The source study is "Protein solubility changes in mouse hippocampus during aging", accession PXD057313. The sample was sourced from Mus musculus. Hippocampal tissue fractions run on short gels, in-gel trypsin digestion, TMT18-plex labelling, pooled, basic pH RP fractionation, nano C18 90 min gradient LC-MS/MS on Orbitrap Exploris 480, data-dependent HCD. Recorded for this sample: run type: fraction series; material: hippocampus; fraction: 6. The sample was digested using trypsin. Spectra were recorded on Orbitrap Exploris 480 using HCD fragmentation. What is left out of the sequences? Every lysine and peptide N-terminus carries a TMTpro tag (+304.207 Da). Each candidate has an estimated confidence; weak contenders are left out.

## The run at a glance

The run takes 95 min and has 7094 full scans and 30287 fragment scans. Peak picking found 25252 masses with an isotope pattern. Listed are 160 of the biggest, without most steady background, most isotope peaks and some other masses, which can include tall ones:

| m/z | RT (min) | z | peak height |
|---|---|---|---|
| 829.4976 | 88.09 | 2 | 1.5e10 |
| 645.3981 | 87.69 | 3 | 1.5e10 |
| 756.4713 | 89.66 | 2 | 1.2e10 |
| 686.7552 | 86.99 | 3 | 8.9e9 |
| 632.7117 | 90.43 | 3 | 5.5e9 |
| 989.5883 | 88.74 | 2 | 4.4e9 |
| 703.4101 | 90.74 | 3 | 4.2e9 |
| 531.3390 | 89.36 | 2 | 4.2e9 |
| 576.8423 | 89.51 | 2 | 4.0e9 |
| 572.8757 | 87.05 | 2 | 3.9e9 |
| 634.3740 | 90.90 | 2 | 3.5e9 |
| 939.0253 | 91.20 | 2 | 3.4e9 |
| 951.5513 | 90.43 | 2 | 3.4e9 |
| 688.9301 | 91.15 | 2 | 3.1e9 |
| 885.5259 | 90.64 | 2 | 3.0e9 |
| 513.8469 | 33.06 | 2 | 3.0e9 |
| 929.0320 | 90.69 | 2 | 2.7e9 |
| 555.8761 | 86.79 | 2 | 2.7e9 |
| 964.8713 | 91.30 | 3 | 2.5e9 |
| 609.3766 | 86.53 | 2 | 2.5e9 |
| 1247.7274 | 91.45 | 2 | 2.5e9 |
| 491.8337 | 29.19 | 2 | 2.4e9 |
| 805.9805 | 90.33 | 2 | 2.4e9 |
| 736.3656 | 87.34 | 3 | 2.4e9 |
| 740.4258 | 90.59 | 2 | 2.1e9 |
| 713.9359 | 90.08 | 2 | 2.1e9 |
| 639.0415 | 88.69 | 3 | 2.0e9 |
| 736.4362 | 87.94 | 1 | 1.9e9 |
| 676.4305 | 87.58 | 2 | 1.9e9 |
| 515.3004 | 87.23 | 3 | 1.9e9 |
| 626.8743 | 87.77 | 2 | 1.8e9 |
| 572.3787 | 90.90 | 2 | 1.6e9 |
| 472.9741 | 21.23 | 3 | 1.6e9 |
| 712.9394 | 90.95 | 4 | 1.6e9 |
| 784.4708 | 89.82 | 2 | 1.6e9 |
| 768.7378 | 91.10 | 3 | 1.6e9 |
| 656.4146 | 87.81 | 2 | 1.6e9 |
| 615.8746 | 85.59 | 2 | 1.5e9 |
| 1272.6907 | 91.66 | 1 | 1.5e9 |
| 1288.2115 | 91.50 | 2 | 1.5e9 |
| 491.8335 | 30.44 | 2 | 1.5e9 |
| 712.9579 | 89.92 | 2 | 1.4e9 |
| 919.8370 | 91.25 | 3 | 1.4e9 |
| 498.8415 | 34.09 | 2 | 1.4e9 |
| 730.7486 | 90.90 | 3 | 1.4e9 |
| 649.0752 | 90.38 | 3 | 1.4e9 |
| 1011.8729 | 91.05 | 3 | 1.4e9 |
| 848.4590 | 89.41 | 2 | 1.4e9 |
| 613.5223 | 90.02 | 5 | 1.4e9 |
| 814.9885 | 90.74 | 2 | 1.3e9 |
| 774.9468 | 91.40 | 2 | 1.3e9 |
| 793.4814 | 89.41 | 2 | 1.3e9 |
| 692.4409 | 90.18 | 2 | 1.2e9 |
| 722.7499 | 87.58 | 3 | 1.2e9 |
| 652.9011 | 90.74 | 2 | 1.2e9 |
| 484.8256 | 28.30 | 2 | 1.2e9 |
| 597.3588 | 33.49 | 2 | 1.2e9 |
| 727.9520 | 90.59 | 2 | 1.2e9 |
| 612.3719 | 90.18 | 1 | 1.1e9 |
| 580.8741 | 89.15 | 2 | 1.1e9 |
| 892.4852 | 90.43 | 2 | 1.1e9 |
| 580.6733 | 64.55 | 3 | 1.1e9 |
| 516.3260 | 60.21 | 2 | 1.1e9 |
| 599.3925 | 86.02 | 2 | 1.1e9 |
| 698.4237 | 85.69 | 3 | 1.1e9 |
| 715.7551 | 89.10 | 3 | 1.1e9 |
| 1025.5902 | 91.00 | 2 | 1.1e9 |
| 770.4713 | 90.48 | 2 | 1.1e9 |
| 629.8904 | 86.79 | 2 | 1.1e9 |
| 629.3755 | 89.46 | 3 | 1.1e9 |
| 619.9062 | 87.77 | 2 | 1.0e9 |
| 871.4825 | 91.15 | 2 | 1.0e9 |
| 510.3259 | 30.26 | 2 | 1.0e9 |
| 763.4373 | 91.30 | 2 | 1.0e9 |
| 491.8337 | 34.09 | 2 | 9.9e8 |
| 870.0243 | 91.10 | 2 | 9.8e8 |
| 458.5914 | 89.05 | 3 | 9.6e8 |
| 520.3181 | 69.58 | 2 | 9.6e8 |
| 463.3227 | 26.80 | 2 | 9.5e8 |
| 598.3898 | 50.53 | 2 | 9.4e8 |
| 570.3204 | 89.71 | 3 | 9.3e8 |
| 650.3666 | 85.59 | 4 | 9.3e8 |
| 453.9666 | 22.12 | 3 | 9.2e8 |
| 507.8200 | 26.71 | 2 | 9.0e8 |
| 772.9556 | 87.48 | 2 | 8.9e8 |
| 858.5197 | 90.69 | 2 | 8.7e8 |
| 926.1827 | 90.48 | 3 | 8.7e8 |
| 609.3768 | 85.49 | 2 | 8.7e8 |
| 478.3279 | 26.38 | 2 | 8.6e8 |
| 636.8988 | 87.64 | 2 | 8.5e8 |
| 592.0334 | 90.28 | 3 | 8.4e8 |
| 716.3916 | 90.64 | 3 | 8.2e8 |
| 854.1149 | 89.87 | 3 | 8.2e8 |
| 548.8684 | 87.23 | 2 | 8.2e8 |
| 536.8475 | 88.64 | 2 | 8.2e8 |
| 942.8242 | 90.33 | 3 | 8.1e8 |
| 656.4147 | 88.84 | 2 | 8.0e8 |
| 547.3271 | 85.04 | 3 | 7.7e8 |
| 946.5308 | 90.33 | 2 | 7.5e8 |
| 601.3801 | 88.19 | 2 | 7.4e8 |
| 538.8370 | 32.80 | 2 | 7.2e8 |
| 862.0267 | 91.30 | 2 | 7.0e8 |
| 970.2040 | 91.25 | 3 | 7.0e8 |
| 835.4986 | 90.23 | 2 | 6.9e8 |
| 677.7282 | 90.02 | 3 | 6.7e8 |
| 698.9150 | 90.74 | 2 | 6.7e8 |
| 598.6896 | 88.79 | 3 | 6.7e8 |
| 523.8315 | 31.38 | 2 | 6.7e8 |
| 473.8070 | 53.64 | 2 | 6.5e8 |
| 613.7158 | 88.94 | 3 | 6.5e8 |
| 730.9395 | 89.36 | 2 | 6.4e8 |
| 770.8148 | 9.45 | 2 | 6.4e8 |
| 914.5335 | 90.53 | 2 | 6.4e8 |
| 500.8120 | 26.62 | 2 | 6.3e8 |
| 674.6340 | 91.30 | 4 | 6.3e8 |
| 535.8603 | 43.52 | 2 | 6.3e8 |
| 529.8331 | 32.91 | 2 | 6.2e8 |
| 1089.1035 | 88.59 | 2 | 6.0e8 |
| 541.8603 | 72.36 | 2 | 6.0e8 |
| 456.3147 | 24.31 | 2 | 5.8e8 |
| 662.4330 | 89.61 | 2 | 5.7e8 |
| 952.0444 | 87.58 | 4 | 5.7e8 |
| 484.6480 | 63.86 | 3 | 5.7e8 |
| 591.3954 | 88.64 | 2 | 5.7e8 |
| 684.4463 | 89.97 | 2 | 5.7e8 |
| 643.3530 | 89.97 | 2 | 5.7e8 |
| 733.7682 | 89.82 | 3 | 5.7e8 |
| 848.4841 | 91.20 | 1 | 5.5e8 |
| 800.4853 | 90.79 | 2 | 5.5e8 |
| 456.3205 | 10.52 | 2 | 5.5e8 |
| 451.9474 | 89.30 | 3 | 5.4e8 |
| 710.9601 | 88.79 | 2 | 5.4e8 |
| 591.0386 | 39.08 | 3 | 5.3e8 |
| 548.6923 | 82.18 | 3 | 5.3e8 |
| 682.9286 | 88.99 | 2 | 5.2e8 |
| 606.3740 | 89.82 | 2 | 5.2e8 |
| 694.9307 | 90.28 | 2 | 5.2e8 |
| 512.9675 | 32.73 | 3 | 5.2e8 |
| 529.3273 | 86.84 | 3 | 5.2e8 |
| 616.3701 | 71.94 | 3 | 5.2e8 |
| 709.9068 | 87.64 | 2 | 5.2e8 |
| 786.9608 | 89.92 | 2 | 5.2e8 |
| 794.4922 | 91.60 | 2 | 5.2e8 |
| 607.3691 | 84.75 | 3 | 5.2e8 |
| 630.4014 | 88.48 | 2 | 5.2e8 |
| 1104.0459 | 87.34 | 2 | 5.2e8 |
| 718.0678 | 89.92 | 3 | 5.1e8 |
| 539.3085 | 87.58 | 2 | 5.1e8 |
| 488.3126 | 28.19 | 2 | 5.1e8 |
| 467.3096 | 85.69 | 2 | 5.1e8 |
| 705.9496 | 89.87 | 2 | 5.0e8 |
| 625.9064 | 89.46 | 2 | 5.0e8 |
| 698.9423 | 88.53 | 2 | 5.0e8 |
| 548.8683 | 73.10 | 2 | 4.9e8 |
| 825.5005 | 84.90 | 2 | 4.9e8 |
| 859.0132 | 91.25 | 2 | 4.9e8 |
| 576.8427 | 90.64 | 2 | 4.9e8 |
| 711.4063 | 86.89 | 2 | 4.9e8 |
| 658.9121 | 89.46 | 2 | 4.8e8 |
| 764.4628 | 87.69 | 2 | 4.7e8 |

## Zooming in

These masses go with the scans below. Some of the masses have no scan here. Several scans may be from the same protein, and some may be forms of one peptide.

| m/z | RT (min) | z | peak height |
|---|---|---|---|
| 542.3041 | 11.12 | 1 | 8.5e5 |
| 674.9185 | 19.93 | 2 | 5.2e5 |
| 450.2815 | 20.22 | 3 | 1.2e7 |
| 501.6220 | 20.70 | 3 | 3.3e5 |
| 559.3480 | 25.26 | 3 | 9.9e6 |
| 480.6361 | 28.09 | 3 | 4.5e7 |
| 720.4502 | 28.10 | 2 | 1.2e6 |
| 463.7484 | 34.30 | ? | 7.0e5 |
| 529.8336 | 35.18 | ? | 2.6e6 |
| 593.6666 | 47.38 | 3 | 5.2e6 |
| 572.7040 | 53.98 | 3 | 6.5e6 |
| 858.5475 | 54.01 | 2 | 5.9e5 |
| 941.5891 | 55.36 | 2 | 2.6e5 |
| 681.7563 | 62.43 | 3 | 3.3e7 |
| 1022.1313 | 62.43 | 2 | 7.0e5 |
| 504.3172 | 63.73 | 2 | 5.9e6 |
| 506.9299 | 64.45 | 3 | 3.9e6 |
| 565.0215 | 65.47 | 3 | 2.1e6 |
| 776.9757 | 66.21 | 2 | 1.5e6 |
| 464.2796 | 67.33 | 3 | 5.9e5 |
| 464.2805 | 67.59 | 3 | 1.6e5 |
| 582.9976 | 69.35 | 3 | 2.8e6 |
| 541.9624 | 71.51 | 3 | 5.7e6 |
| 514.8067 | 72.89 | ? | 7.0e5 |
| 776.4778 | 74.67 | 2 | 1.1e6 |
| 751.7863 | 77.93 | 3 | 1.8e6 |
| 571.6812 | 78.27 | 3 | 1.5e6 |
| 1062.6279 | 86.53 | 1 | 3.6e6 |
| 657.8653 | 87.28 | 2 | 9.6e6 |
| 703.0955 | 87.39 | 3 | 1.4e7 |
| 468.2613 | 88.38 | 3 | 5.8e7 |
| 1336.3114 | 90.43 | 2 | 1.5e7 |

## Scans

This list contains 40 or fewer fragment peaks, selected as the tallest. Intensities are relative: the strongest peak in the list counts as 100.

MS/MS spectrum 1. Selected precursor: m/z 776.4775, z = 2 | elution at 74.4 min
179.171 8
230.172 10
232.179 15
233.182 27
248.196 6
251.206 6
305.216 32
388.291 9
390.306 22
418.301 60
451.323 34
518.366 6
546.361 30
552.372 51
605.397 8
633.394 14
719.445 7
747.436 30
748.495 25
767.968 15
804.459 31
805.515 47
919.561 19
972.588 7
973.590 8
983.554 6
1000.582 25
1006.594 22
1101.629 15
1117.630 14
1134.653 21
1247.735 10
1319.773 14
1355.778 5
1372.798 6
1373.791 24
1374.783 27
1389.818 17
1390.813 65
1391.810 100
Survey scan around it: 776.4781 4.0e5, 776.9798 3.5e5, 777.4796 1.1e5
Rank 1: LQSNGPVTK [99%]
Source protein: Nucleolar and coiled-body phosphoprotein 1 (Nolc1, E9Q5C9)
Interpreted peaks: 305.216 = cleaved tag, 390.306 = a1, 418.301 = b1, 451.323 = y1, 518.366 = a2, 546.361 = b2, 552.372 = y2, 605.397 = a3, 633.394 = b3, 719.445 = a4, 747.436 = b4, 748.495 = y4, 767.968 = precursor-17^2, 804.459 = b5, 805.515 = y5, 919.561 = y6, 972.588 = a7, 973.590 = a7 iso1, 983.554 = b7-17, 1000.582 = b7, 1006.594 = y7, 1101.629 = b8, 1117.630 = y8-17, 1134.653 = y8

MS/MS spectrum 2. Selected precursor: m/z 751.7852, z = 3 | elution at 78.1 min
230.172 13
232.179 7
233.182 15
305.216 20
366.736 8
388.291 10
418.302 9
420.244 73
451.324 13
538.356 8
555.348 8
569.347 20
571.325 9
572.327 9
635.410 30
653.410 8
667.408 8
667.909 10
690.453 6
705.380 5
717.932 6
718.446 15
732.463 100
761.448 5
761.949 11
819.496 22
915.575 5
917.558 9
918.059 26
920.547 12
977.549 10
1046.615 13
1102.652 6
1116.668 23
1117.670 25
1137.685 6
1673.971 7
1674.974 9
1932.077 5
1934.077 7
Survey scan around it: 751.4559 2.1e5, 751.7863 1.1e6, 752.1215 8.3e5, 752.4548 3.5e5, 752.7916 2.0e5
Rank 1: DPSTKPVTSPPSK [99%]
Source protein: Inactive tyrosine-protein kinase PEAK1 (Peak1, Q69Z38)
Interpreted peaks: 305.216 = cleaved tag, 366.736 = y4^2, 420.244 = b1, 451.324 = y1, 538.356 = y2, 569.347 = b5^2, 635.410 = y3, 667.408 = b7^2, 667.909 = b7^2 iso1, 705.380 = b4, 717.932 = b8^2, 718.446 = int. PSTK, 732.463 = y4, 761.448 = b9^2, 819.496 = y5, 917.558 = y12^2, 920.547 = y6, 1116.668 = y8, 1117.670 = y8 iso1, 1137.685 = b5

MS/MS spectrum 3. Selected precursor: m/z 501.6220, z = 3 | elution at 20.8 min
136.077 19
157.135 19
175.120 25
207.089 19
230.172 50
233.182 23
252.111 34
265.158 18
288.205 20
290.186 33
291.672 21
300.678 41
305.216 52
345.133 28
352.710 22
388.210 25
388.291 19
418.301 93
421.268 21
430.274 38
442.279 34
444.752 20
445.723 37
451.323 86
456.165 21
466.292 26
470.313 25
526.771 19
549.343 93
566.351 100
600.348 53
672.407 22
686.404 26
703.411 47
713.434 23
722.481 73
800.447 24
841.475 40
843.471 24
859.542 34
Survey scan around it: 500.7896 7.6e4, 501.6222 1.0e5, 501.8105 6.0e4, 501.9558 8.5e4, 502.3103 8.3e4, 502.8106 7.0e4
Rank 1: IMHNHDK [99%]
Source protein: Phosphatidylinositol 3-kinase regulatory subunit alpha (Pik3r1, P26450)
Interpreted peaks: 305.216 = cleaved tag, 418.301 = b1, 451.323 = y1, 526.771 = b6^2, 549.343 = b2, 566.351 = y2, 686.404 = b3, 703.411 = y3, 800.447 = b4

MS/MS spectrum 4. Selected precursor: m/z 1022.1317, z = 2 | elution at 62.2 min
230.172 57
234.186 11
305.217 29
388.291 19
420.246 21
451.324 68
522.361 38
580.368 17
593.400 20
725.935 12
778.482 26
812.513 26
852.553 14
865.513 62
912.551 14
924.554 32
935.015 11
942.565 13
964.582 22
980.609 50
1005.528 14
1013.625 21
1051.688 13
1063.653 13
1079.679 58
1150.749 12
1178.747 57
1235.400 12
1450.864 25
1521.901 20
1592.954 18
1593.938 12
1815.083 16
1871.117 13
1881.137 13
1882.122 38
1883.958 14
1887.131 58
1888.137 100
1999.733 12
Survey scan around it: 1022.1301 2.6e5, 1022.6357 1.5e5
Rank 1: DKQVVSGQAAK [99%]
Source protein: Microtubule-associated protein 6 (Map6, Q7TSJ2)
Interpreted peaks: 305.217 = cleaved tag, 420.246 = b1, 451.324 = y1, 522.361 = y2, 593.400 = y3, 725.935 = b8^2, 778.482 = y5, 812.513 = y10^2, 852.553 = b2, 865.513 = y6, 964.582 = y7, 980.609 = b3, 1013.625 = precursor-17^2, 1051.688 = a4, 1063.653 = y8, 1079.679 = b4, 1150.749 = a5, 1178.747 = b5, 1450.864 = b8, 1521.901 = b9

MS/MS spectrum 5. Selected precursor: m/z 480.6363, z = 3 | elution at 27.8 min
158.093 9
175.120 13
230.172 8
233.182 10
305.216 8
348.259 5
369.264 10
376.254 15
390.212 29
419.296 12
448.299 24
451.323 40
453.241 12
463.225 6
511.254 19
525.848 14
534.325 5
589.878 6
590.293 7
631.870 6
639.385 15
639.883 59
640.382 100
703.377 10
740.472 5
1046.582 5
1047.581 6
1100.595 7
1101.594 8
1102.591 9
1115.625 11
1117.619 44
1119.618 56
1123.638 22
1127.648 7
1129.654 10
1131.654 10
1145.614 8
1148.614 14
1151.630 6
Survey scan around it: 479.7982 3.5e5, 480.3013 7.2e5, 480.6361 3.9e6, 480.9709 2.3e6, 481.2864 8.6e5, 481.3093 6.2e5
Rank 1: KIAEAGSR [90%]
Source protein: Catenin alpha-1 (Ctnna1, P26231) (or a close relative)
Interpreted peaks: 158.093 = y1-17, 175.120 = y1, 305.216 = cleaved tag, 369.264 = b1^2, 390.212 = y4, 525.848 = b4^2, 589.878 = b6^2, 590.293 = y6, 703.377 = y7

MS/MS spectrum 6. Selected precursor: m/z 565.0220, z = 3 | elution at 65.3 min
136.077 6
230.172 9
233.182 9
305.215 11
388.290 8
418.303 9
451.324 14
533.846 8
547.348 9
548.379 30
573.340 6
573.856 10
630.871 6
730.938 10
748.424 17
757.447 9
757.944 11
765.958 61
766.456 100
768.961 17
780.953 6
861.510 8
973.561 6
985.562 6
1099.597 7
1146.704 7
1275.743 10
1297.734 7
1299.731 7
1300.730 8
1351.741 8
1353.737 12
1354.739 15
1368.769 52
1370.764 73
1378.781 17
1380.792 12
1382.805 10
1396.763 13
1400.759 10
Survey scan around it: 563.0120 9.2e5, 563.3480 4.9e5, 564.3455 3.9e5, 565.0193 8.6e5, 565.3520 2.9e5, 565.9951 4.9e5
Rank 1: LEGSGLQRPK [90%]
Source protein: Protein-glutamine gamma-glutamyltransferase K (Tgm1, Q9JLF6)
Interpreted peaks: 305.215 = cleaved tag, 418.303 = b1, 451.324 = y1, 547.348 = b2, 548.379 = y2, 573.340 = b8^2, 573.856 = y8^2, 748.424 = b5, 861.510 = b6, 1146.704 = y8, 1275.743 = y9

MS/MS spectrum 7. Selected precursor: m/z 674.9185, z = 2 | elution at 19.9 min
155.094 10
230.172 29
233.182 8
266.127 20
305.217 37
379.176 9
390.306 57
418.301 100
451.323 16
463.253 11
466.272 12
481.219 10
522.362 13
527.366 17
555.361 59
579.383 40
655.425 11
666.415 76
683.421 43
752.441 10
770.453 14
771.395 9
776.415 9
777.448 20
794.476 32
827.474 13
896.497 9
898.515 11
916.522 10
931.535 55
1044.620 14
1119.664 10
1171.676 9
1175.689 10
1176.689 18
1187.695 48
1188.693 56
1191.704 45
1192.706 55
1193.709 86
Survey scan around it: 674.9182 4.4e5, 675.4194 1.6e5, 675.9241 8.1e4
Rank 1: IHQSGAK [99%]
Source protein: T-complex protein 1 subunit eta (Cct7, P80313)
Interpreted peaks: 266.127 = int. HQ, 305.217 = cleaved tag, 390.306 = a1, 418.301 = b1, 451.323 = y1, 466.272 = y6^2, 522.362 = y2, 527.366 = a2, 555.361 = b2, 579.383 = y3, 655.425 = a3, 666.415 = y4, 683.421 = b3, 752.441 = b4-18, 770.453 = b4, 777.448 = y5-17, 794.476 = y5, 827.474 = b5, 898.515 = b6, 931.535 = y6

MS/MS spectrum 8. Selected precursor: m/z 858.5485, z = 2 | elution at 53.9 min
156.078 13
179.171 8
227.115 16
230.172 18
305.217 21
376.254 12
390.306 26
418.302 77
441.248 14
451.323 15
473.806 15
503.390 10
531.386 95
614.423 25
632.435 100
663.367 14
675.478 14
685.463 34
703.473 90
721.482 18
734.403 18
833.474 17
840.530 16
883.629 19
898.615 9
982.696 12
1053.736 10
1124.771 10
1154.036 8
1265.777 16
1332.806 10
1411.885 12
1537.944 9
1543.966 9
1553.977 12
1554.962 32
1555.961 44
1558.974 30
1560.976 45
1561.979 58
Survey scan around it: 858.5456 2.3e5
Rank 1: ASEAAVKK [90%]
Source protein: AP2-associated protein kinase 1 (Aak1, Q3UHJ0)
Interpreted peaks: 305.217 = cleaved tag, 376.254 = b1, 451.323 = y1, 663.367 = b4, 734.403 = b5, 833.474 = b6, 883.629 = y2, 982.696 = y3, 1053.736 = y4, 1124.771 = y5, 1265.777 = b7

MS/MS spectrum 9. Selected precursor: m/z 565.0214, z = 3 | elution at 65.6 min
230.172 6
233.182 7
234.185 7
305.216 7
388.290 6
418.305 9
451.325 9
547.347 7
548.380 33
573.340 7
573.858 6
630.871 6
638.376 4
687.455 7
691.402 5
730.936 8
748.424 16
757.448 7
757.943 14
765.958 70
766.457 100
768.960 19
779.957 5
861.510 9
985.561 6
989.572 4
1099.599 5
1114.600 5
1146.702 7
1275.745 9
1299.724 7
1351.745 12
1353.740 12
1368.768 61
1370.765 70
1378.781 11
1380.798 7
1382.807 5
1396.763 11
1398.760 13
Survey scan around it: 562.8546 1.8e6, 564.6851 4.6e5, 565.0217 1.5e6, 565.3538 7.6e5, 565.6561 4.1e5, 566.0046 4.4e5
The same precursor as scan 6 and at about the same time. The peaks in common include that scan's b5, b6, b8^2, y1, y2, y8, y8^2 and y9.
Rank 1: LEGSGLQRPK [90%]
Source protein: Protein-glutamine gamma-glutamyltransferase K (Tgm1, Q9JLF6)
Interpreted peaks: 305.216 = cleaved tag, 418.305 = b1, 451.325 = y1, 547.347 = b2, 548.380 = y2, 573.340 = b8^2, 573.858 = y8^2, 638.376 = y9^2, 687.455 = y3-17, 691.402 = b4, 748.424 = b5, 861.510 = b6, 989.572 = b7, 1146.702 = y8, 1275.745 = y9

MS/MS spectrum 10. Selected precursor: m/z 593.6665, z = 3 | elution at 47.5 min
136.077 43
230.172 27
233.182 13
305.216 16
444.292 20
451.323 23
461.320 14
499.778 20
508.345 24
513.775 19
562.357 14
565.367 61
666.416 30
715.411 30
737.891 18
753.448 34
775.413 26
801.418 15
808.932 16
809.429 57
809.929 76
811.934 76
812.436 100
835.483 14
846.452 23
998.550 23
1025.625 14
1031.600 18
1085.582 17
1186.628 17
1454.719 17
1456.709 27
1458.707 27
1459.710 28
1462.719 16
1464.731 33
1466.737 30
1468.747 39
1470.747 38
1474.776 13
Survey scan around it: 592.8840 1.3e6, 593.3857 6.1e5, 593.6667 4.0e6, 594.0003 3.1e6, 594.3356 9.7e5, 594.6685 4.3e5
Rank 1: RPSSMYSTGGK [99%]
Source protein: Tripartite motif-containing protein 3 (Trim3, Q9R1R2)
Interpreted peaks: 136.077 = imm Y, 305.216 = cleaved tag, 451.323 = y1, 461.320 = b1, 508.345 = y2, 513.775 = b6^2, 565.367 = y3, 666.416 = y4, 715.411 = b4-17, 753.448 = y5, 846.452 = b5-17

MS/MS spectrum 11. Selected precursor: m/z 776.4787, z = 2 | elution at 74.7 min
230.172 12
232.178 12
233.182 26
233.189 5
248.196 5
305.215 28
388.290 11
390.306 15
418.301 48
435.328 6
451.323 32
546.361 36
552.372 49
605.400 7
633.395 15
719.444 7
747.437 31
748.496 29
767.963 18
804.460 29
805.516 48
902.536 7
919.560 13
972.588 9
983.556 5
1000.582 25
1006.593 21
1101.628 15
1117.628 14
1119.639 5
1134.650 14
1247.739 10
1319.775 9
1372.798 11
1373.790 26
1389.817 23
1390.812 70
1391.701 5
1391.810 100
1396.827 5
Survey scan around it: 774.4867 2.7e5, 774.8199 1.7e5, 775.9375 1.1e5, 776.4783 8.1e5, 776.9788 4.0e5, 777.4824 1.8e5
Same precursor as scan 1 and at about the same time. Shared peaks include scan 1's b8, y1, y2, y4, y5, y6, y7 and y8.
Rank 1: LQSNGPVTK [99%]
Source protein: Nucleolar and coiled-body phosphoprotein 1 (Nolc1, E9Q5C9)
Interpreted peaks: 305.215 = cleaved tag, 390.306 = a1, 418.301 = b1, 451.323 = y1, 546.361 = b2, 552.372 = y2, 605.400 = a3, 633.395 = b3, 719.444 = a4, 747.437 = b4, 748.496 = y4, 767.963 = precursor-17^2, 804.460 = b5, 805.516 = y5, 902.536 = y6-17, 919.560 = y6, 972.588 = a7, 983.556 = b7-17, 1000.582 = b7, 1006.593 = y7, 1101.628 = b8, 1117.628 = y8-17, 1134.650 = y8

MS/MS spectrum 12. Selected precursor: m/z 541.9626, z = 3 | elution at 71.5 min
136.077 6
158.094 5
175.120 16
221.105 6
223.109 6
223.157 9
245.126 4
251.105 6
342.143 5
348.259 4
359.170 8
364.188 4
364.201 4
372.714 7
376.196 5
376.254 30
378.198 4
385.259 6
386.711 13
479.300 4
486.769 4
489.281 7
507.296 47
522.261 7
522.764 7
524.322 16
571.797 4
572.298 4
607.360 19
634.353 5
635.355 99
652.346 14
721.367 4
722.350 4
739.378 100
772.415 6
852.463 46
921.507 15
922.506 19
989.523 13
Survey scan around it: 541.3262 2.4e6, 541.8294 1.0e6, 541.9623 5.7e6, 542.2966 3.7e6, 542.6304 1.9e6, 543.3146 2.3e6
Rank 1: AMQHISYLNSR [99%]
Source protein: Calsyntenin-1 (Clstn1, Q9EPL2)
Interpreted peaks: 136.077 = imm Y, 158.094 = y1-17, 175.120 = y1, 223.109 = int. SY-28, 245.126 = y2-17, 251.105 = int. SY, 348.259 = a1, 359.170 = y3-17, 364.188 = int. ISY, 376.196 = y3, 376.254 = b1, 378.198 = b4-17^2, 386.711 = b4^2, 479.300 = a2, 486.769 = b6^2, 489.281 = y4, 507.296 = b2, 607.360 = a3, 635.355 = b3, 652.346 = y5, 721.367 = y6-18, 722.350 = y6-17, 739.378 = y6, 772.415 = b4, 852.463 = y7, 989.523 = y8

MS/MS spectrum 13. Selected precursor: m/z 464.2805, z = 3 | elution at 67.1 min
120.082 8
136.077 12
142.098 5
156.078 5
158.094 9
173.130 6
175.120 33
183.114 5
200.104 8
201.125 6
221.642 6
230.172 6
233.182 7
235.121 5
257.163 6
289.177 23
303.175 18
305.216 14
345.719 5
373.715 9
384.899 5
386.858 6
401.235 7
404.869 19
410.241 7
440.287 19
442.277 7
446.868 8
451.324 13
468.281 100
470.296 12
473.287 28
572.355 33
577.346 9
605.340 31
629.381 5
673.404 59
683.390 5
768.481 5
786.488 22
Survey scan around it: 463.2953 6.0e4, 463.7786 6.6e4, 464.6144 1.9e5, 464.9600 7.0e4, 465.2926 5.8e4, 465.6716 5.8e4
Rank 1: YHLTVAQVR [99%]
Source protein: Glutamate carboxypeptidase 2 (Folh1, O35409)
Interpreted peaks: 136.077 = imm Y, 158.094 = y1-17, 173.130 = int. TV-28, 175.120 = y1, 183.114 = int. TV-18, 200.104 = int. AQ, 201.125 = int. TV, 257.163 = y2-17, 303.175 = b2^2, 305.216 = cleaved tag, 401.235 = b4-18^2, 410.241 = b4^2, 440.287 = a1, 468.281 = b1, 473.287 = y4, 572.355 = y5, 577.346 = a2, 605.340 = b2, 673.404 = y6, 768.481 = y7-18, 786.488 = y7

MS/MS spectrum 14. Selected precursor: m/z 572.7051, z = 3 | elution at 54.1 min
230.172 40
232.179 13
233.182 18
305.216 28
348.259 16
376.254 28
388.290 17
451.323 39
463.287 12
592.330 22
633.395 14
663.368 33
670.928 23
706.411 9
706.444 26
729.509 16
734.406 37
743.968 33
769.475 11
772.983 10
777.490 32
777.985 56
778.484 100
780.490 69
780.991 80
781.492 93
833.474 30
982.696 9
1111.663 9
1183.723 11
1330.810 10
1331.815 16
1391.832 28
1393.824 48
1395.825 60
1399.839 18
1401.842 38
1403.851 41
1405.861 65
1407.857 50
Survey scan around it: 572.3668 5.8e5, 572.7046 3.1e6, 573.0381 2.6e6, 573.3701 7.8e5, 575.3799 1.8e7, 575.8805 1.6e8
The same neutral mass as scan 8, at another charge and at about the same time. Recurring here: that scan's b1, b4, b5, b6, y1 and y3.
Rank 1: ASEAAVKK [99%]
Source protein: AP2-associated protein kinase 1 (Aak1, Q3UHJ0)
Interpreted peaks: 305.216 = cleaved tag, 348.259 = a1, 376.254 = b1, 451.323 = y1, 463.287 = b2, 592.330 = b3, 633.395 = b7^2, 663.368 = b4, 670.928 = y7^2, 706.411 = a5, 734.406 = b5, 833.474 = b6, 982.696 = y3

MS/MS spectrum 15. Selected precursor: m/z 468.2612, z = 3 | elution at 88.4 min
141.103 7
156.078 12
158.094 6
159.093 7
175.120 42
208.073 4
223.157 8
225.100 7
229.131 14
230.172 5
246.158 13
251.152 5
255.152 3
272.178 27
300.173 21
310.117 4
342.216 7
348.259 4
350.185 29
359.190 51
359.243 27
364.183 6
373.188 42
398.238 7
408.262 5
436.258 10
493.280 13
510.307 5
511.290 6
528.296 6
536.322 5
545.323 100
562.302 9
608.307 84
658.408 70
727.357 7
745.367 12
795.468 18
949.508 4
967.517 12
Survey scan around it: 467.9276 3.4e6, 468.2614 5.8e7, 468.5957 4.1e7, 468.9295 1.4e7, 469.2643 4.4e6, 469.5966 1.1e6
Rank 1: MGDHLWIAR [99%]
Source protein: Glutamine synthetase (Glul, P15105)
Interpreted peaks: 158.094 = y1-17, 159.093 = imm W, 175.120 = y1, 223.157 = int. HL-28, 229.131 = y2-17, 246.158 = y2, 251.152 = int. HL, 272.178 = int. LW-28, 300.173 = int. LW, 310.117 = int. GDH, 342.216 = y3-17, 359.243 = y3, 364.183 = b4-18^2, 373.188 = b4^2, 398.238 = y6^2, 408.262 = a1, 436.258 = b1, 493.280 = b2, 528.296 = y4-17, 545.323 = y4, 608.307 = b3, 658.408 = y5, 727.357 = b4-18, 745.367 = b4, 795.468 = y6, 949.508 = y8-18, 967.517 = y8

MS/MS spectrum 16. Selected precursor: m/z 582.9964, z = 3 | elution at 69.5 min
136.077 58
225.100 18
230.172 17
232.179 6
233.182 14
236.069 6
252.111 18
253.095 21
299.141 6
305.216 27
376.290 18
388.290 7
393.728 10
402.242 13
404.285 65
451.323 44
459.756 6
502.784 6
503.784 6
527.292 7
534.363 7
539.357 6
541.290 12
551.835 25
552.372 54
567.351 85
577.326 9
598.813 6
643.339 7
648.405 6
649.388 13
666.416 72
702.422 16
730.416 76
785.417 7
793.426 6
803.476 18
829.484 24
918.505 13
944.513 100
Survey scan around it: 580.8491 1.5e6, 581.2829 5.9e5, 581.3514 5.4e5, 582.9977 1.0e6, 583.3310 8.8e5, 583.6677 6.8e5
Rank 1: VYYVDHNTK [99%]
Source protein: NEDD4-like E3 ubiquitin-protein ligase WWP2 (Wwp2, Q9DBH0)
Interpreted peaks: 136.077 = imm Y, 225.100 = int. DH-28, 252.111 = int. HN, 253.095 = int. DH, 305.216 = cleaved tag, 376.290 = a1, 393.728 = y4-17^2, 402.242 = y4^2, 404.285 = b1, 451.323 = y1, 459.756 = y5^2, 534.363 = y2-18, 539.357 = a2, 541.290 = b6^2, 552.372 = y2, 567.351 = b2, 577.326 = precursor-17^3, 648.405 = y3-18, 649.388 = y3-17, 666.416 = y3, 702.422 = a3, 730.416 = b3, 803.476 = y4, 829.484 = b4, 918.505 = y5, 944.513 = b5

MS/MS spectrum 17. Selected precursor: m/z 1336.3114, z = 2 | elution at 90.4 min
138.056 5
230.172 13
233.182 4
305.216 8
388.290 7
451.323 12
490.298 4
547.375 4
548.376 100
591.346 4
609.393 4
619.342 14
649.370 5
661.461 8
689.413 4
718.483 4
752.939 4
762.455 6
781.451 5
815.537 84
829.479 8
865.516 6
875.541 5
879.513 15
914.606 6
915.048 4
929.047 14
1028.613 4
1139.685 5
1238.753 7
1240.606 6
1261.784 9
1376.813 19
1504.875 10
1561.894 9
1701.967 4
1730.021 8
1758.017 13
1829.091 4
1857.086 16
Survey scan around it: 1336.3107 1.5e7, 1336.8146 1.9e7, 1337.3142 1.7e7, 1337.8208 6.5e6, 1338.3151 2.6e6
Rank 1: GQEPLKDQGPVVPGLPK [99%]
Source protein: Microtubule-associated protein 6 (Map6, Q7TSJ2)
Interpreted peaks: 305.216 = cleaved tag, 451.323 = y1, 490.298 = b2, 548.376 = y2, 591.346 = a3, 619.342 = b3, 661.461 = y3, 718.483 = y4, 752.939 = b8^2, 781.451 = b9^2, 815.537 = y5, 829.479 = b5, 879.513 = b11^2, 914.606 = y6, 929.047 = b12^2, 1261.784 = b6, 1376.813 = b7, 1504.875 = b8, 1561.894 = b9, 1730.021 = a11, 1758.017 = b11, 1829.091 = a12, 1857.086 = b12

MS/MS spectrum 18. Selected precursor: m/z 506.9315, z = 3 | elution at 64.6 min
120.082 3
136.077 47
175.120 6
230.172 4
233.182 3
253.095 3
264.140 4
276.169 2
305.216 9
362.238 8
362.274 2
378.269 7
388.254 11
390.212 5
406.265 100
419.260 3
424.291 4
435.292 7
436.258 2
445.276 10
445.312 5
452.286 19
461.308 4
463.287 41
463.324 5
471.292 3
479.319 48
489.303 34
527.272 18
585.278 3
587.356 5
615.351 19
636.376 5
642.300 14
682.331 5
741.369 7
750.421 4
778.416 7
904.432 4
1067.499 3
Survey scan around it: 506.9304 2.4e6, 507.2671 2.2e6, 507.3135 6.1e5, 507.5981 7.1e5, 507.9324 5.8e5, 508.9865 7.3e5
Rank 1: FYYVDHNTR [99%]
Source protein: NEDD4-like E3 ubiquitin-protein ligase WWP2 (Wwp2, Q9DBH0)
Interpreted peaks: 120.082 = imm F, 136.077 = imm Y, 175.120 = y1, 264.140 = y4^2, 276.169 = y2, 305.216 = cleaved tag, 390.212 = y3, 424.291 = a1, 452.286 = b1, 527.272 = y4, 587.356 = a2, 615.351 = b2, 642.300 = y5, 741.369 = y6, 750.421 = a3, 778.416 = b3, 904.432 = y7, 1067.499 = y8

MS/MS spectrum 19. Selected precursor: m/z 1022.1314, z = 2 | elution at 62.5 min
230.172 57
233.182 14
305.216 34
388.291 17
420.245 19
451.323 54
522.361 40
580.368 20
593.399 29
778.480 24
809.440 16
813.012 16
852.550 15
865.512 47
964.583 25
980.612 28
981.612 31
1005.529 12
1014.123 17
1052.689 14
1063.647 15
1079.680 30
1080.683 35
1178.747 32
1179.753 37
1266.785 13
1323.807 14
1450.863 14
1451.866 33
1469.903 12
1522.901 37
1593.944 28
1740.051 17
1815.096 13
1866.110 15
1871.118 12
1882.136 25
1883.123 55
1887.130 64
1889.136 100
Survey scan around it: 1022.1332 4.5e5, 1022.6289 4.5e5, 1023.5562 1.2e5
Same precursor as scan 4 and at about the same time. Recurring here: scan 4's b8, y1, y2, y3, y5, y6, y7 and y8.
Rank 1: DKQVVSGQAAK [99%]
Source protein: Microtubule-associated protein 6 (Map6, Q7TSJ2)
Interpreted peaks: 305.216 = cleaved tag, 420.245 = b1, 451.323 = y1, 522.361 = y2, 593.399 = y3, 778.480 = y5, 852.550 = b2, 865.512 = y6, 964.583 = y7, 980.612 = b3, 981.612 = b3 iso1, 1063.647 = y8, 1079.680 = b4, 1080.683 = b4 iso1, 1178.747 = b5, 1179.753 = b5 iso1, 1450.863 = b8

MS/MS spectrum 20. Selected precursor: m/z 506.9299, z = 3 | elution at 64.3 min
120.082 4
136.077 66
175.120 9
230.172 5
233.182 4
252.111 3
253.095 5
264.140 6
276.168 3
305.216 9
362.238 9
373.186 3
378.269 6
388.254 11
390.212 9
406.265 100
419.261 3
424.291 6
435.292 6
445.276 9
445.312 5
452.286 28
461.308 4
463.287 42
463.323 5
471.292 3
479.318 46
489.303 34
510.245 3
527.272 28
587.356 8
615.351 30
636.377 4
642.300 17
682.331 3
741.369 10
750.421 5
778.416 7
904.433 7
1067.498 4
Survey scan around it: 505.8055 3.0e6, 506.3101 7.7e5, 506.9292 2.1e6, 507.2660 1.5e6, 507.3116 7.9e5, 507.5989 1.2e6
Same precursor as scan 18 and at about the same time. Recurring here: scan 18's y2, y3, y4, y4^2, y5, y6, y7 and y8.
Rank 1: FYYVDHNTR [99%]
Source protein: NEDD4-like E3 ubiquitin-protein ligase WWP2 (Wwp2, Q9DBH0)
Interpreted peaks: 120.082 = imm F, 136.077 = imm Y, 175.120 = y1, 252.111 = int. HN, 253.095 = int. DH, 264.140 = y4^2, 276.168 = y2, 305.216 = cleaved tag, 373.186 = y3-17, 390.212 = y3, 424.291 = a1, 452.286 = b1, 510.245 = y4-17, 527.272 = y4, 587.356 = a2, 615.351 = b2, 642.300 = y5, 741.369 = y6, 750.421 = a3, 778.416 = b3, 904.433 = y7, 1067.498 = y8

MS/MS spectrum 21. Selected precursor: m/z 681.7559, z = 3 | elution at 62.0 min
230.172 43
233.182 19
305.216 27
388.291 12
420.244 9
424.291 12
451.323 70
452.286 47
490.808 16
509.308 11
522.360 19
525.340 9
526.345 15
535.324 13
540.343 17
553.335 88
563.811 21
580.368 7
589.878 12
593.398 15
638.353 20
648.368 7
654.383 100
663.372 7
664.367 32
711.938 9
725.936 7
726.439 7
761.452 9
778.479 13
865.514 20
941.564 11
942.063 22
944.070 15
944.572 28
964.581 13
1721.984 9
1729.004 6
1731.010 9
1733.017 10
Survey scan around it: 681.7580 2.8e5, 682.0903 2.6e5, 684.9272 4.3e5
Same neutral mass as scan 19, in a different charge state. The peaks in common include that scan's b1, y1, y2, y3, y5, y6 and y7.
Rank 1: DKQVVSGQAAK [99%]
Source protein: Microtubule-associated protein 6 (Map6, Q7TSJ2)
Interpreted peaks: 305.216 = cleaved tag, 420.244 = b1, 451.323 = y1, 490.808 = b3^2, 522.360 = y2, 540.343 = b4^2, 589.878 = b5^2, 593.398 = y3, 725.936 = b8^2, 726.439 = b8^2 iso1, 761.452 = b9^2, 778.479 = y5, 865.514 = y6, 964.581 = y7

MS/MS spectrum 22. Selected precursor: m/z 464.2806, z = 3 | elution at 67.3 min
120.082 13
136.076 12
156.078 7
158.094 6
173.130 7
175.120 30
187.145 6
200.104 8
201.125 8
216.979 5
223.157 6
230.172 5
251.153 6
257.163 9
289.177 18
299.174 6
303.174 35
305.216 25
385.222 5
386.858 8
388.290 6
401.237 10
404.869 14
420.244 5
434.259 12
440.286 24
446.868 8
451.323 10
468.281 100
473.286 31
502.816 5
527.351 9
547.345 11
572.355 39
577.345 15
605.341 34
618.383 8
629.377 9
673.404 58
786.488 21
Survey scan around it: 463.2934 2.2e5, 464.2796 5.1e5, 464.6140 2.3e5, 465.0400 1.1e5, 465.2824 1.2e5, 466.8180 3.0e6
Same precursor as scan 13 and at about the same time. Shared peaks include scan 13's b1, b2, b2^2, y1, y4, y5, y6 and y7.
Rank 1: YHLTVAQVR [99%]
Source protein: Glutamate carboxypeptidase 2 (Folh1, O35409)
Interpreted peaks: 136.076 = imm Y, 158.094 = y1-17, 173.130 = int. TV-28, 175.120 = y1, 200.104 = int. AQ, 201.125 = int. TV, 223.157 = int. HL-28, 251.153 = int. HL, 257.163 = y2-17, 299.174 = int. VAQ, 303.174 = b2^2, 305.216 = cleaved tag, 385.222 = y3-17, 401.237 = b4-18^2, 440.286 = a1, 468.281 = b1, 473.286 = y4, 572.355 = y5, 577.345 = a2, 605.341 = b2, 673.404 = y6, 786.488 = y7

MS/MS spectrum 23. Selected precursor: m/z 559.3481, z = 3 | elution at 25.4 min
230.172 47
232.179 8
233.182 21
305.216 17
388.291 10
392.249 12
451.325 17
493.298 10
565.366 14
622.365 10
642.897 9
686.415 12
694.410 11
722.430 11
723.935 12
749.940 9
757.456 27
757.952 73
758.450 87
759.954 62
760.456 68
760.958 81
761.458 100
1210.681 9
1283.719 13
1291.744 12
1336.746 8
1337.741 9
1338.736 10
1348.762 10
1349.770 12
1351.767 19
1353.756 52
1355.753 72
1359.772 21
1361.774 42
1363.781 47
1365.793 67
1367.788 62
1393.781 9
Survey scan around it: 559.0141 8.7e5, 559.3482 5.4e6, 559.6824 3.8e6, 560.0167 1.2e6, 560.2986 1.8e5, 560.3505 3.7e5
Rank 1: STGKENK [90%]
Source protein: Heat shock cognate 71 kDa protein (Hspa8, P63017) (or a close relative)
Interpreted peaks: 305.216 = cleaved tag, 392.249 = b1, 451.325 = y1, 493.298 = b2, 565.366 = y2, 642.897 = y6^2, 694.410 = y3

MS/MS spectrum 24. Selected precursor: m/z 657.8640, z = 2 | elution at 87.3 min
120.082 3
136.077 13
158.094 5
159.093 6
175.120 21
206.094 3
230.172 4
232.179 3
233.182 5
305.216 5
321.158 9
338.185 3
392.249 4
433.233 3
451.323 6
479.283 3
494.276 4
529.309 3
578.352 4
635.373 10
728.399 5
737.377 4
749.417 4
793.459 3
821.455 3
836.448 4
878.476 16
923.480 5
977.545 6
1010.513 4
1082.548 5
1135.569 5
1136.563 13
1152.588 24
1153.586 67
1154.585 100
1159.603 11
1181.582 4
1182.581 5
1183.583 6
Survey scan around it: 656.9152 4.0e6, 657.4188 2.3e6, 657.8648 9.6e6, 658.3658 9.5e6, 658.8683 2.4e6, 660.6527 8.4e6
Rank 1: SSVGWGVYR [99%]
Source protein: Rho guanine nucleotide exchange factor 17 (Arhgef17, Q80U35)
Interpreted peaks: 136.077 = imm Y, 158.094 = y1-17, 159.093 = imm W, 175.120 = y1, 305.216 = cleaved tag, 321.158 = y2-17, 338.185 = y2, 392.249 = b1, 479.283 = b2, 494.276 = y4, 578.352 = b3, 635.373 = b4, 737.377 = y6, 793.459 = a5, 821.455 = b5, 836.448 = y7, 878.476 = b6, 923.480 = y8, 977.545 = b7

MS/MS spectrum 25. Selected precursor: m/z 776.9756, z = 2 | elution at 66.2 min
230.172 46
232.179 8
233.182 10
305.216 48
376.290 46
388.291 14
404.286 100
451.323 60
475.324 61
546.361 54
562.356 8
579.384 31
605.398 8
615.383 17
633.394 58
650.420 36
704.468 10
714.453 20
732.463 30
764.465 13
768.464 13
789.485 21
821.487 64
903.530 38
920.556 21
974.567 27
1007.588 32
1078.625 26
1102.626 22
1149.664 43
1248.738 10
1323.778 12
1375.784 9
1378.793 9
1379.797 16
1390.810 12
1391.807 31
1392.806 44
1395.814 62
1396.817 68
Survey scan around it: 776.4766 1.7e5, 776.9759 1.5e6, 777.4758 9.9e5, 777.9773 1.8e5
Rank 1: VAASVGNAQK [99%]
Source protein: PDZ and LIM domain protein 1 (Pdlim1, O70400)
Interpreted peaks: 305.216 = cleaved tag, 376.290 = a1, 404.286 = b1, 451.323 = y1, 475.324 = b2, 546.361 = b3, 562.356 = y2-17, 579.384 = y2, 605.398 = a4, 615.383 = b4-18, 633.394 = b4, 650.420 = y3, 704.468 = a5, 714.453 = b5-18, 732.463 = b5, 764.465 = y4, 768.464 = precursor-17^2, 789.485 = b6, 821.487 = y5, 903.530 = b7, 920.556 = y6, 974.567 = b8, 1007.588 = y7, 1078.625 = y8, 1102.626 = b9, 1149.664 = y9

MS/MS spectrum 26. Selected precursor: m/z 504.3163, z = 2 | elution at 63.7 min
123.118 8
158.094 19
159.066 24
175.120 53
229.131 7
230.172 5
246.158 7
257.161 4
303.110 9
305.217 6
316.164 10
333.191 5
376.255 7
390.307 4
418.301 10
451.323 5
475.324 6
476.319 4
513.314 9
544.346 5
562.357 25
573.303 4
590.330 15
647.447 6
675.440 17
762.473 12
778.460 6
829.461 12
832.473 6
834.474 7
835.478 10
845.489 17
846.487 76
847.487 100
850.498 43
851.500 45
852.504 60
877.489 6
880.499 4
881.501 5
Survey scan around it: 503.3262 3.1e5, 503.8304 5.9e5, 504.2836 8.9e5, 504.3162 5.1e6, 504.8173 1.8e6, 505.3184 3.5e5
Rank 1: LGSLSAR [99%]
Source protein: Centrosomal protein of 170 kDa (Cep170, Q6A065) (or a close relative)
Interpreted peaks: 158.094 = y1-17, 175.120 = y1, 229.131 = y2-17, 246.158 = y2, 305.217 = cleaved tag, 316.164 = y3-17, 333.191 = y3, 390.307 = a1, 418.301 = b1, 475.324 = b2, 544.346 = b3-18, 562.357 = b3, 573.303 = y6-17, 590.330 = y6, 647.447 = a4, 675.440 = b4, 762.473 = b5

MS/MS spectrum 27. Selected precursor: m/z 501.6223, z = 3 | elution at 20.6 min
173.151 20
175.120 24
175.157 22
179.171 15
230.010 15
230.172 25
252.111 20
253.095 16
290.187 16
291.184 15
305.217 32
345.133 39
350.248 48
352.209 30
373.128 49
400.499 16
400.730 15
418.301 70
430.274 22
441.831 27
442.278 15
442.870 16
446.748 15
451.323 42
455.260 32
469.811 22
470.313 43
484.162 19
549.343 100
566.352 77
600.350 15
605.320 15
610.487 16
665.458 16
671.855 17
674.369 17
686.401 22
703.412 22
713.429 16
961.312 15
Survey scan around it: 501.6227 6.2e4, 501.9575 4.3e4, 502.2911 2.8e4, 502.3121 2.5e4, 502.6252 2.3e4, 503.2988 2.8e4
Same precursor as scan 3 and at about the same time. Shared peaks include scan 3's b1, b2, b3, y1, y2 and y3.
Rank 1: IMHNHDK [98%]
Source protein: Phosphatidylinositol 3-kinase regulatory subunit alpha (Pik3r1, P26450)
Interpreted peaks: 305.217 = cleaved tag, 352.209 = y3^2, 400.730 = b4^2, 418.301 = b1, 451.323 = y1, 549.343 = b2, 566.352 = y2, 686.401 = b3, 703.412 = y3

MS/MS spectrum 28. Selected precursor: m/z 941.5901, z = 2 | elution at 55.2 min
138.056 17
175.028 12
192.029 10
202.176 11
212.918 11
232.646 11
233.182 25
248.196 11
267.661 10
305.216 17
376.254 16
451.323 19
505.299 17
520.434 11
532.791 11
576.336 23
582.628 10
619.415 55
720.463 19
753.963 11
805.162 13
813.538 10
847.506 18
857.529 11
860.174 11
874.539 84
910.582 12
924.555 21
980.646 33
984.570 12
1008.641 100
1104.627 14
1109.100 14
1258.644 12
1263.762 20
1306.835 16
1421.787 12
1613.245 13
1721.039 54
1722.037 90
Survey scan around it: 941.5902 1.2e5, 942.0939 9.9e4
Rank 1: AEAKPGTPAK [99%]
Source protein: Nucleolar and coiled-body phosphoprotein 1 (Nolc1, E9Q5C9)
Interpreted peaks: 305.216 = cleaved tag, 376.254 = b1, 451.323 = y1, 505.299 = b2, 576.336 = b3, 619.415 = y3, 720.463 = y4, 753.963 = y9^2, 874.539 = y6, 980.646 = a4, 1008.641 = b4, 1263.762 = b7, 1306.835 = y7

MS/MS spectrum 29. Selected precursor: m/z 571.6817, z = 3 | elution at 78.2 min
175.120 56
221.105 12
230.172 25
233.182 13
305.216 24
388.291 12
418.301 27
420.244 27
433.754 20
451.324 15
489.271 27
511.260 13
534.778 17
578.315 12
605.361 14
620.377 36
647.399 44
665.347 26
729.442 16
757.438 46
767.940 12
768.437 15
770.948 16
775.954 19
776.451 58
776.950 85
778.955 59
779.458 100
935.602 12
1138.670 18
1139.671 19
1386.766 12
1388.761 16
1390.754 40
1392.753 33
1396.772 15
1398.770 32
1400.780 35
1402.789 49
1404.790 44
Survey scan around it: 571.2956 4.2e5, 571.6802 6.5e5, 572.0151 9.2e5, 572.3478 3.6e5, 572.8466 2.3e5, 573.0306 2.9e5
Rank 1: DASSLTNLKR [99%]
Source protein: Phospholipid phosphatase-related protein type 4 (Plppr4, Q7TME0)
Interpreted peaks: 175.120 = y1, 305.216 = cleaved tag, 420.244 = b1, 578.315 = b3, 647.399 = y9^2, 665.347 = b4, 935.602 = y5

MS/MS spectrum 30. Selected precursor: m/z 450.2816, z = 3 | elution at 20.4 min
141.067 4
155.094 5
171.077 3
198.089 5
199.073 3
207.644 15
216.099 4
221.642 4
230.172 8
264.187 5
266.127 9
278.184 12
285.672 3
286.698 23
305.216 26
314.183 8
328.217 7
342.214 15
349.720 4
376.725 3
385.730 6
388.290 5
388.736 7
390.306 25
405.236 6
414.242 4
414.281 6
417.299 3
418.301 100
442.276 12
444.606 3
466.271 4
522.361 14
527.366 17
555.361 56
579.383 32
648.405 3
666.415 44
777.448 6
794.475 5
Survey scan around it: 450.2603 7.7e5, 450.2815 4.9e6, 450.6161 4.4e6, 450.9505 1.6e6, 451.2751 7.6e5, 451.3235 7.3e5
Same neutral mass as scan 7, in a different charge state and at about the same time. The peaks in common include scan 7's b1, b2, y2, y3, y4, y5 and y6^2.
Rank 1: IHQSGAK [99%]
Source protein: T-complex protein 1 subunit eta (Cct7, P80313)
Interpreted peaks: 198.089 = int. QS-18, 216.099 = int. QS, 266.127 = int. HQ, 278.184 = b2^2, 305.216 = cleaved tag, 342.214 = b3^2, 376.725 = b4-18^2, 385.730 = b4^2, 388.736 = y5-18^2, 390.306 = a1, 405.236 = b5-18^2, 414.242 = b5^2, 418.301 = b1, 444.606 = precursor-17^3, 466.271 = y6^2, 522.361 = y2, 527.366 = a2, 555.361 = b2, 579.383 = y3, 648.405 = y4-18, 666.415 = y4, 777.448 = y5-17, 794.475 = y5

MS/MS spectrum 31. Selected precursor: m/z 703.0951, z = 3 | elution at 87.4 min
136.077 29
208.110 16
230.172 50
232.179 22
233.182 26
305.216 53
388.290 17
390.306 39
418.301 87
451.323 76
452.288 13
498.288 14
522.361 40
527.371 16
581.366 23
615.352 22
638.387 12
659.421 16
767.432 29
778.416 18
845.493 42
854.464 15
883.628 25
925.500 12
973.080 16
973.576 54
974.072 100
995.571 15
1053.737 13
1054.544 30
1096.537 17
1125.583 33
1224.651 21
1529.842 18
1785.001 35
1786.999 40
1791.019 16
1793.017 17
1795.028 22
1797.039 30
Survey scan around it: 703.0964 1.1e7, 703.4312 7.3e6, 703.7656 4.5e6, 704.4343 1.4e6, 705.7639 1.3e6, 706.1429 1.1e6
Rank 1: IYGESAEAVKK [99%]
Source protein: RNA-binding protein FXR1 (Fxr1, Q61584)
Interpreted peaks: 136.077 = imm Y, 305.216 = cleaved tag, 390.306 = a1, 418.301 = b1, 451.323 = y1, 527.371 = y4^2, 581.366 = b2, 638.387 = b3, 767.432 = b4, 845.493 = y10^2, 854.464 = b5, 883.628 = y2, 925.500 = b6, 1053.737 = y4, 1054.544 = b7, 1125.583 = b8, 1224.651 = b9

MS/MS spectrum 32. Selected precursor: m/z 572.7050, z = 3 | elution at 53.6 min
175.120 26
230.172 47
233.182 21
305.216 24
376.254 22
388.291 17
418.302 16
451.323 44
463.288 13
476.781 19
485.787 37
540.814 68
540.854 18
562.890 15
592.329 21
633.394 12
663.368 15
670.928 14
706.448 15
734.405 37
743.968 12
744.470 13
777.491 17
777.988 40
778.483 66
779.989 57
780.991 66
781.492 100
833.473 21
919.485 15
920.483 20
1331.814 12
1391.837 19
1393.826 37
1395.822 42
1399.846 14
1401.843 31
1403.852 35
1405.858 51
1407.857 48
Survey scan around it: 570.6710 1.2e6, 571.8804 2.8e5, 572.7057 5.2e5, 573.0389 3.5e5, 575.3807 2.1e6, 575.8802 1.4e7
The same precursor as scan 14. Recurring here: scan 14's b2, b3, b4, b5, b6, b7^2, y1 and y7^2.
Rank 1: ASEAAVKK [99%]
Source protein: AP2-associated protein kinase 1 (Aak1, Q3UHJ0)
Interpreted peaks: 305.216 = cleaved tag, 376.254 = b1, 451.323 = y1, 463.288 = b2, 562.890 = y5^2, 592.329 = b3, 633.394 = b7^2, 663.368 = b4, 670.928 = y7^2, 734.405 = b5, 833.473 = b6

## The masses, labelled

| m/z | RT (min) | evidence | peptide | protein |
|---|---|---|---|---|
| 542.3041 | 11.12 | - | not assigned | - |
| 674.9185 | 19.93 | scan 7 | IHQSGAK | Cct7 |
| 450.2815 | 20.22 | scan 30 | IHQSGAK | Cct7 |
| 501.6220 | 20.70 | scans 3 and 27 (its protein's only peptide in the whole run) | IMHNHDK | Pik3r1 (rests on one peptide) |
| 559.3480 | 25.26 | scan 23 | STGKENK | Hspa8 (or a close relative) |
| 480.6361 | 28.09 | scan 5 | KIAEAGSR | Ctnna1 (or a close relative) |
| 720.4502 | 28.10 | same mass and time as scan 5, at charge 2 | KIAEAGSR | Ctnna1 (or a close relative) |
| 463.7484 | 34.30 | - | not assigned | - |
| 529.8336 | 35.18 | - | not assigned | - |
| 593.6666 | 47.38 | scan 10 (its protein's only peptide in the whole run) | RPSSMYSTGGK | Trim3 (rests on one peptide) |
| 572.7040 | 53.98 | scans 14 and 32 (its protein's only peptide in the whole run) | ASEAAVKK | Aak1 (rests on one peptide) |
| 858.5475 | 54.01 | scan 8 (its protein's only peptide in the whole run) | ASEAAVKK | Aak1 (rests on one peptide) |
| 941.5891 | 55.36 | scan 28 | AEAKPGTPAK | Nolc1 |
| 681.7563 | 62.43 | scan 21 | DKQVVSGQAAK | Map6 |
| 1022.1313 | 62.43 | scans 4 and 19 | DKQVVSGQAAK | Map6 |
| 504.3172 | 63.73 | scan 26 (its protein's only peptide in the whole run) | LGSLSAR | Cep170 (or a close relative) (rests on one peptide) |
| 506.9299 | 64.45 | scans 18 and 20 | FYYVDHNTR | Wwp2 |
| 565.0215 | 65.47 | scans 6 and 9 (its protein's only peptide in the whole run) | LEGSGLQRPK | Tgm1 (rests on one peptide) |
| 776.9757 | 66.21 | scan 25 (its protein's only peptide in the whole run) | VAASVGNAQK | Pdlim1 (rests on one peptide) |
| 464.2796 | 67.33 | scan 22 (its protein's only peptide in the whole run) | YHLTVAQVR | Folh1 (rests on one peptide) |
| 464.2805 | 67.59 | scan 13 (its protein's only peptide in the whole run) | YHLTVAQVR | Folh1 (rests on one peptide) |
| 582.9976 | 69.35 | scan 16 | VYYVDHNTK | Wwp2 |
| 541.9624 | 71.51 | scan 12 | AMQHISYLNSR | Clstn1 |
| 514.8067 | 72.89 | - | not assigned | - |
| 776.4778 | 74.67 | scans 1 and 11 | LQSNGPVTK | Nolc1 |
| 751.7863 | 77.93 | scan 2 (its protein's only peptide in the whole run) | DPSTKPVTSPPSK | Peak1 (rests on one peptide) |
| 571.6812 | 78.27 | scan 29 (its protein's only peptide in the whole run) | DASSLTNLKR | Plppr4 (rests on one peptide) |
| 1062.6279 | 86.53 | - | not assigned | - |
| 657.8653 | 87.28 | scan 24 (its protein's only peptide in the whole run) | SSVGWGVYR | Arhgef17 (rests on one peptide) |
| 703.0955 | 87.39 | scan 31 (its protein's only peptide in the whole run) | IYGESAEAVKK | Fxr1 (rests on one peptide) |
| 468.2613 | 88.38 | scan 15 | MGDHLWIAR | Glul |
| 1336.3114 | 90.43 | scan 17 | GQEPLKDQGPVVPGLPK | Map6 |

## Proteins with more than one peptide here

- Scans 1, 11 and 28: 2 peptides of Nucleolar and coiled-body phosphoprotein 1 (Nolc1, E9Q5C9). These scans cover residues 69-77 and 206-215 of its 702 residues.
- Scans 4, 17, 19 and 21: 2 peptides of Microtubule-associated protein 6 (Map6, Q7TSJ2). These scans cover residues 528-538 and 602-618 of its 906 residues.
- Scans 16, 18 and 20: 2 peptides of NEDD4-like E3 ubiquitin-protein ligase WWP2 (Wwp2, Q9DBH0). These scans cover residues 316-324 and 346-354 of its 870 residues.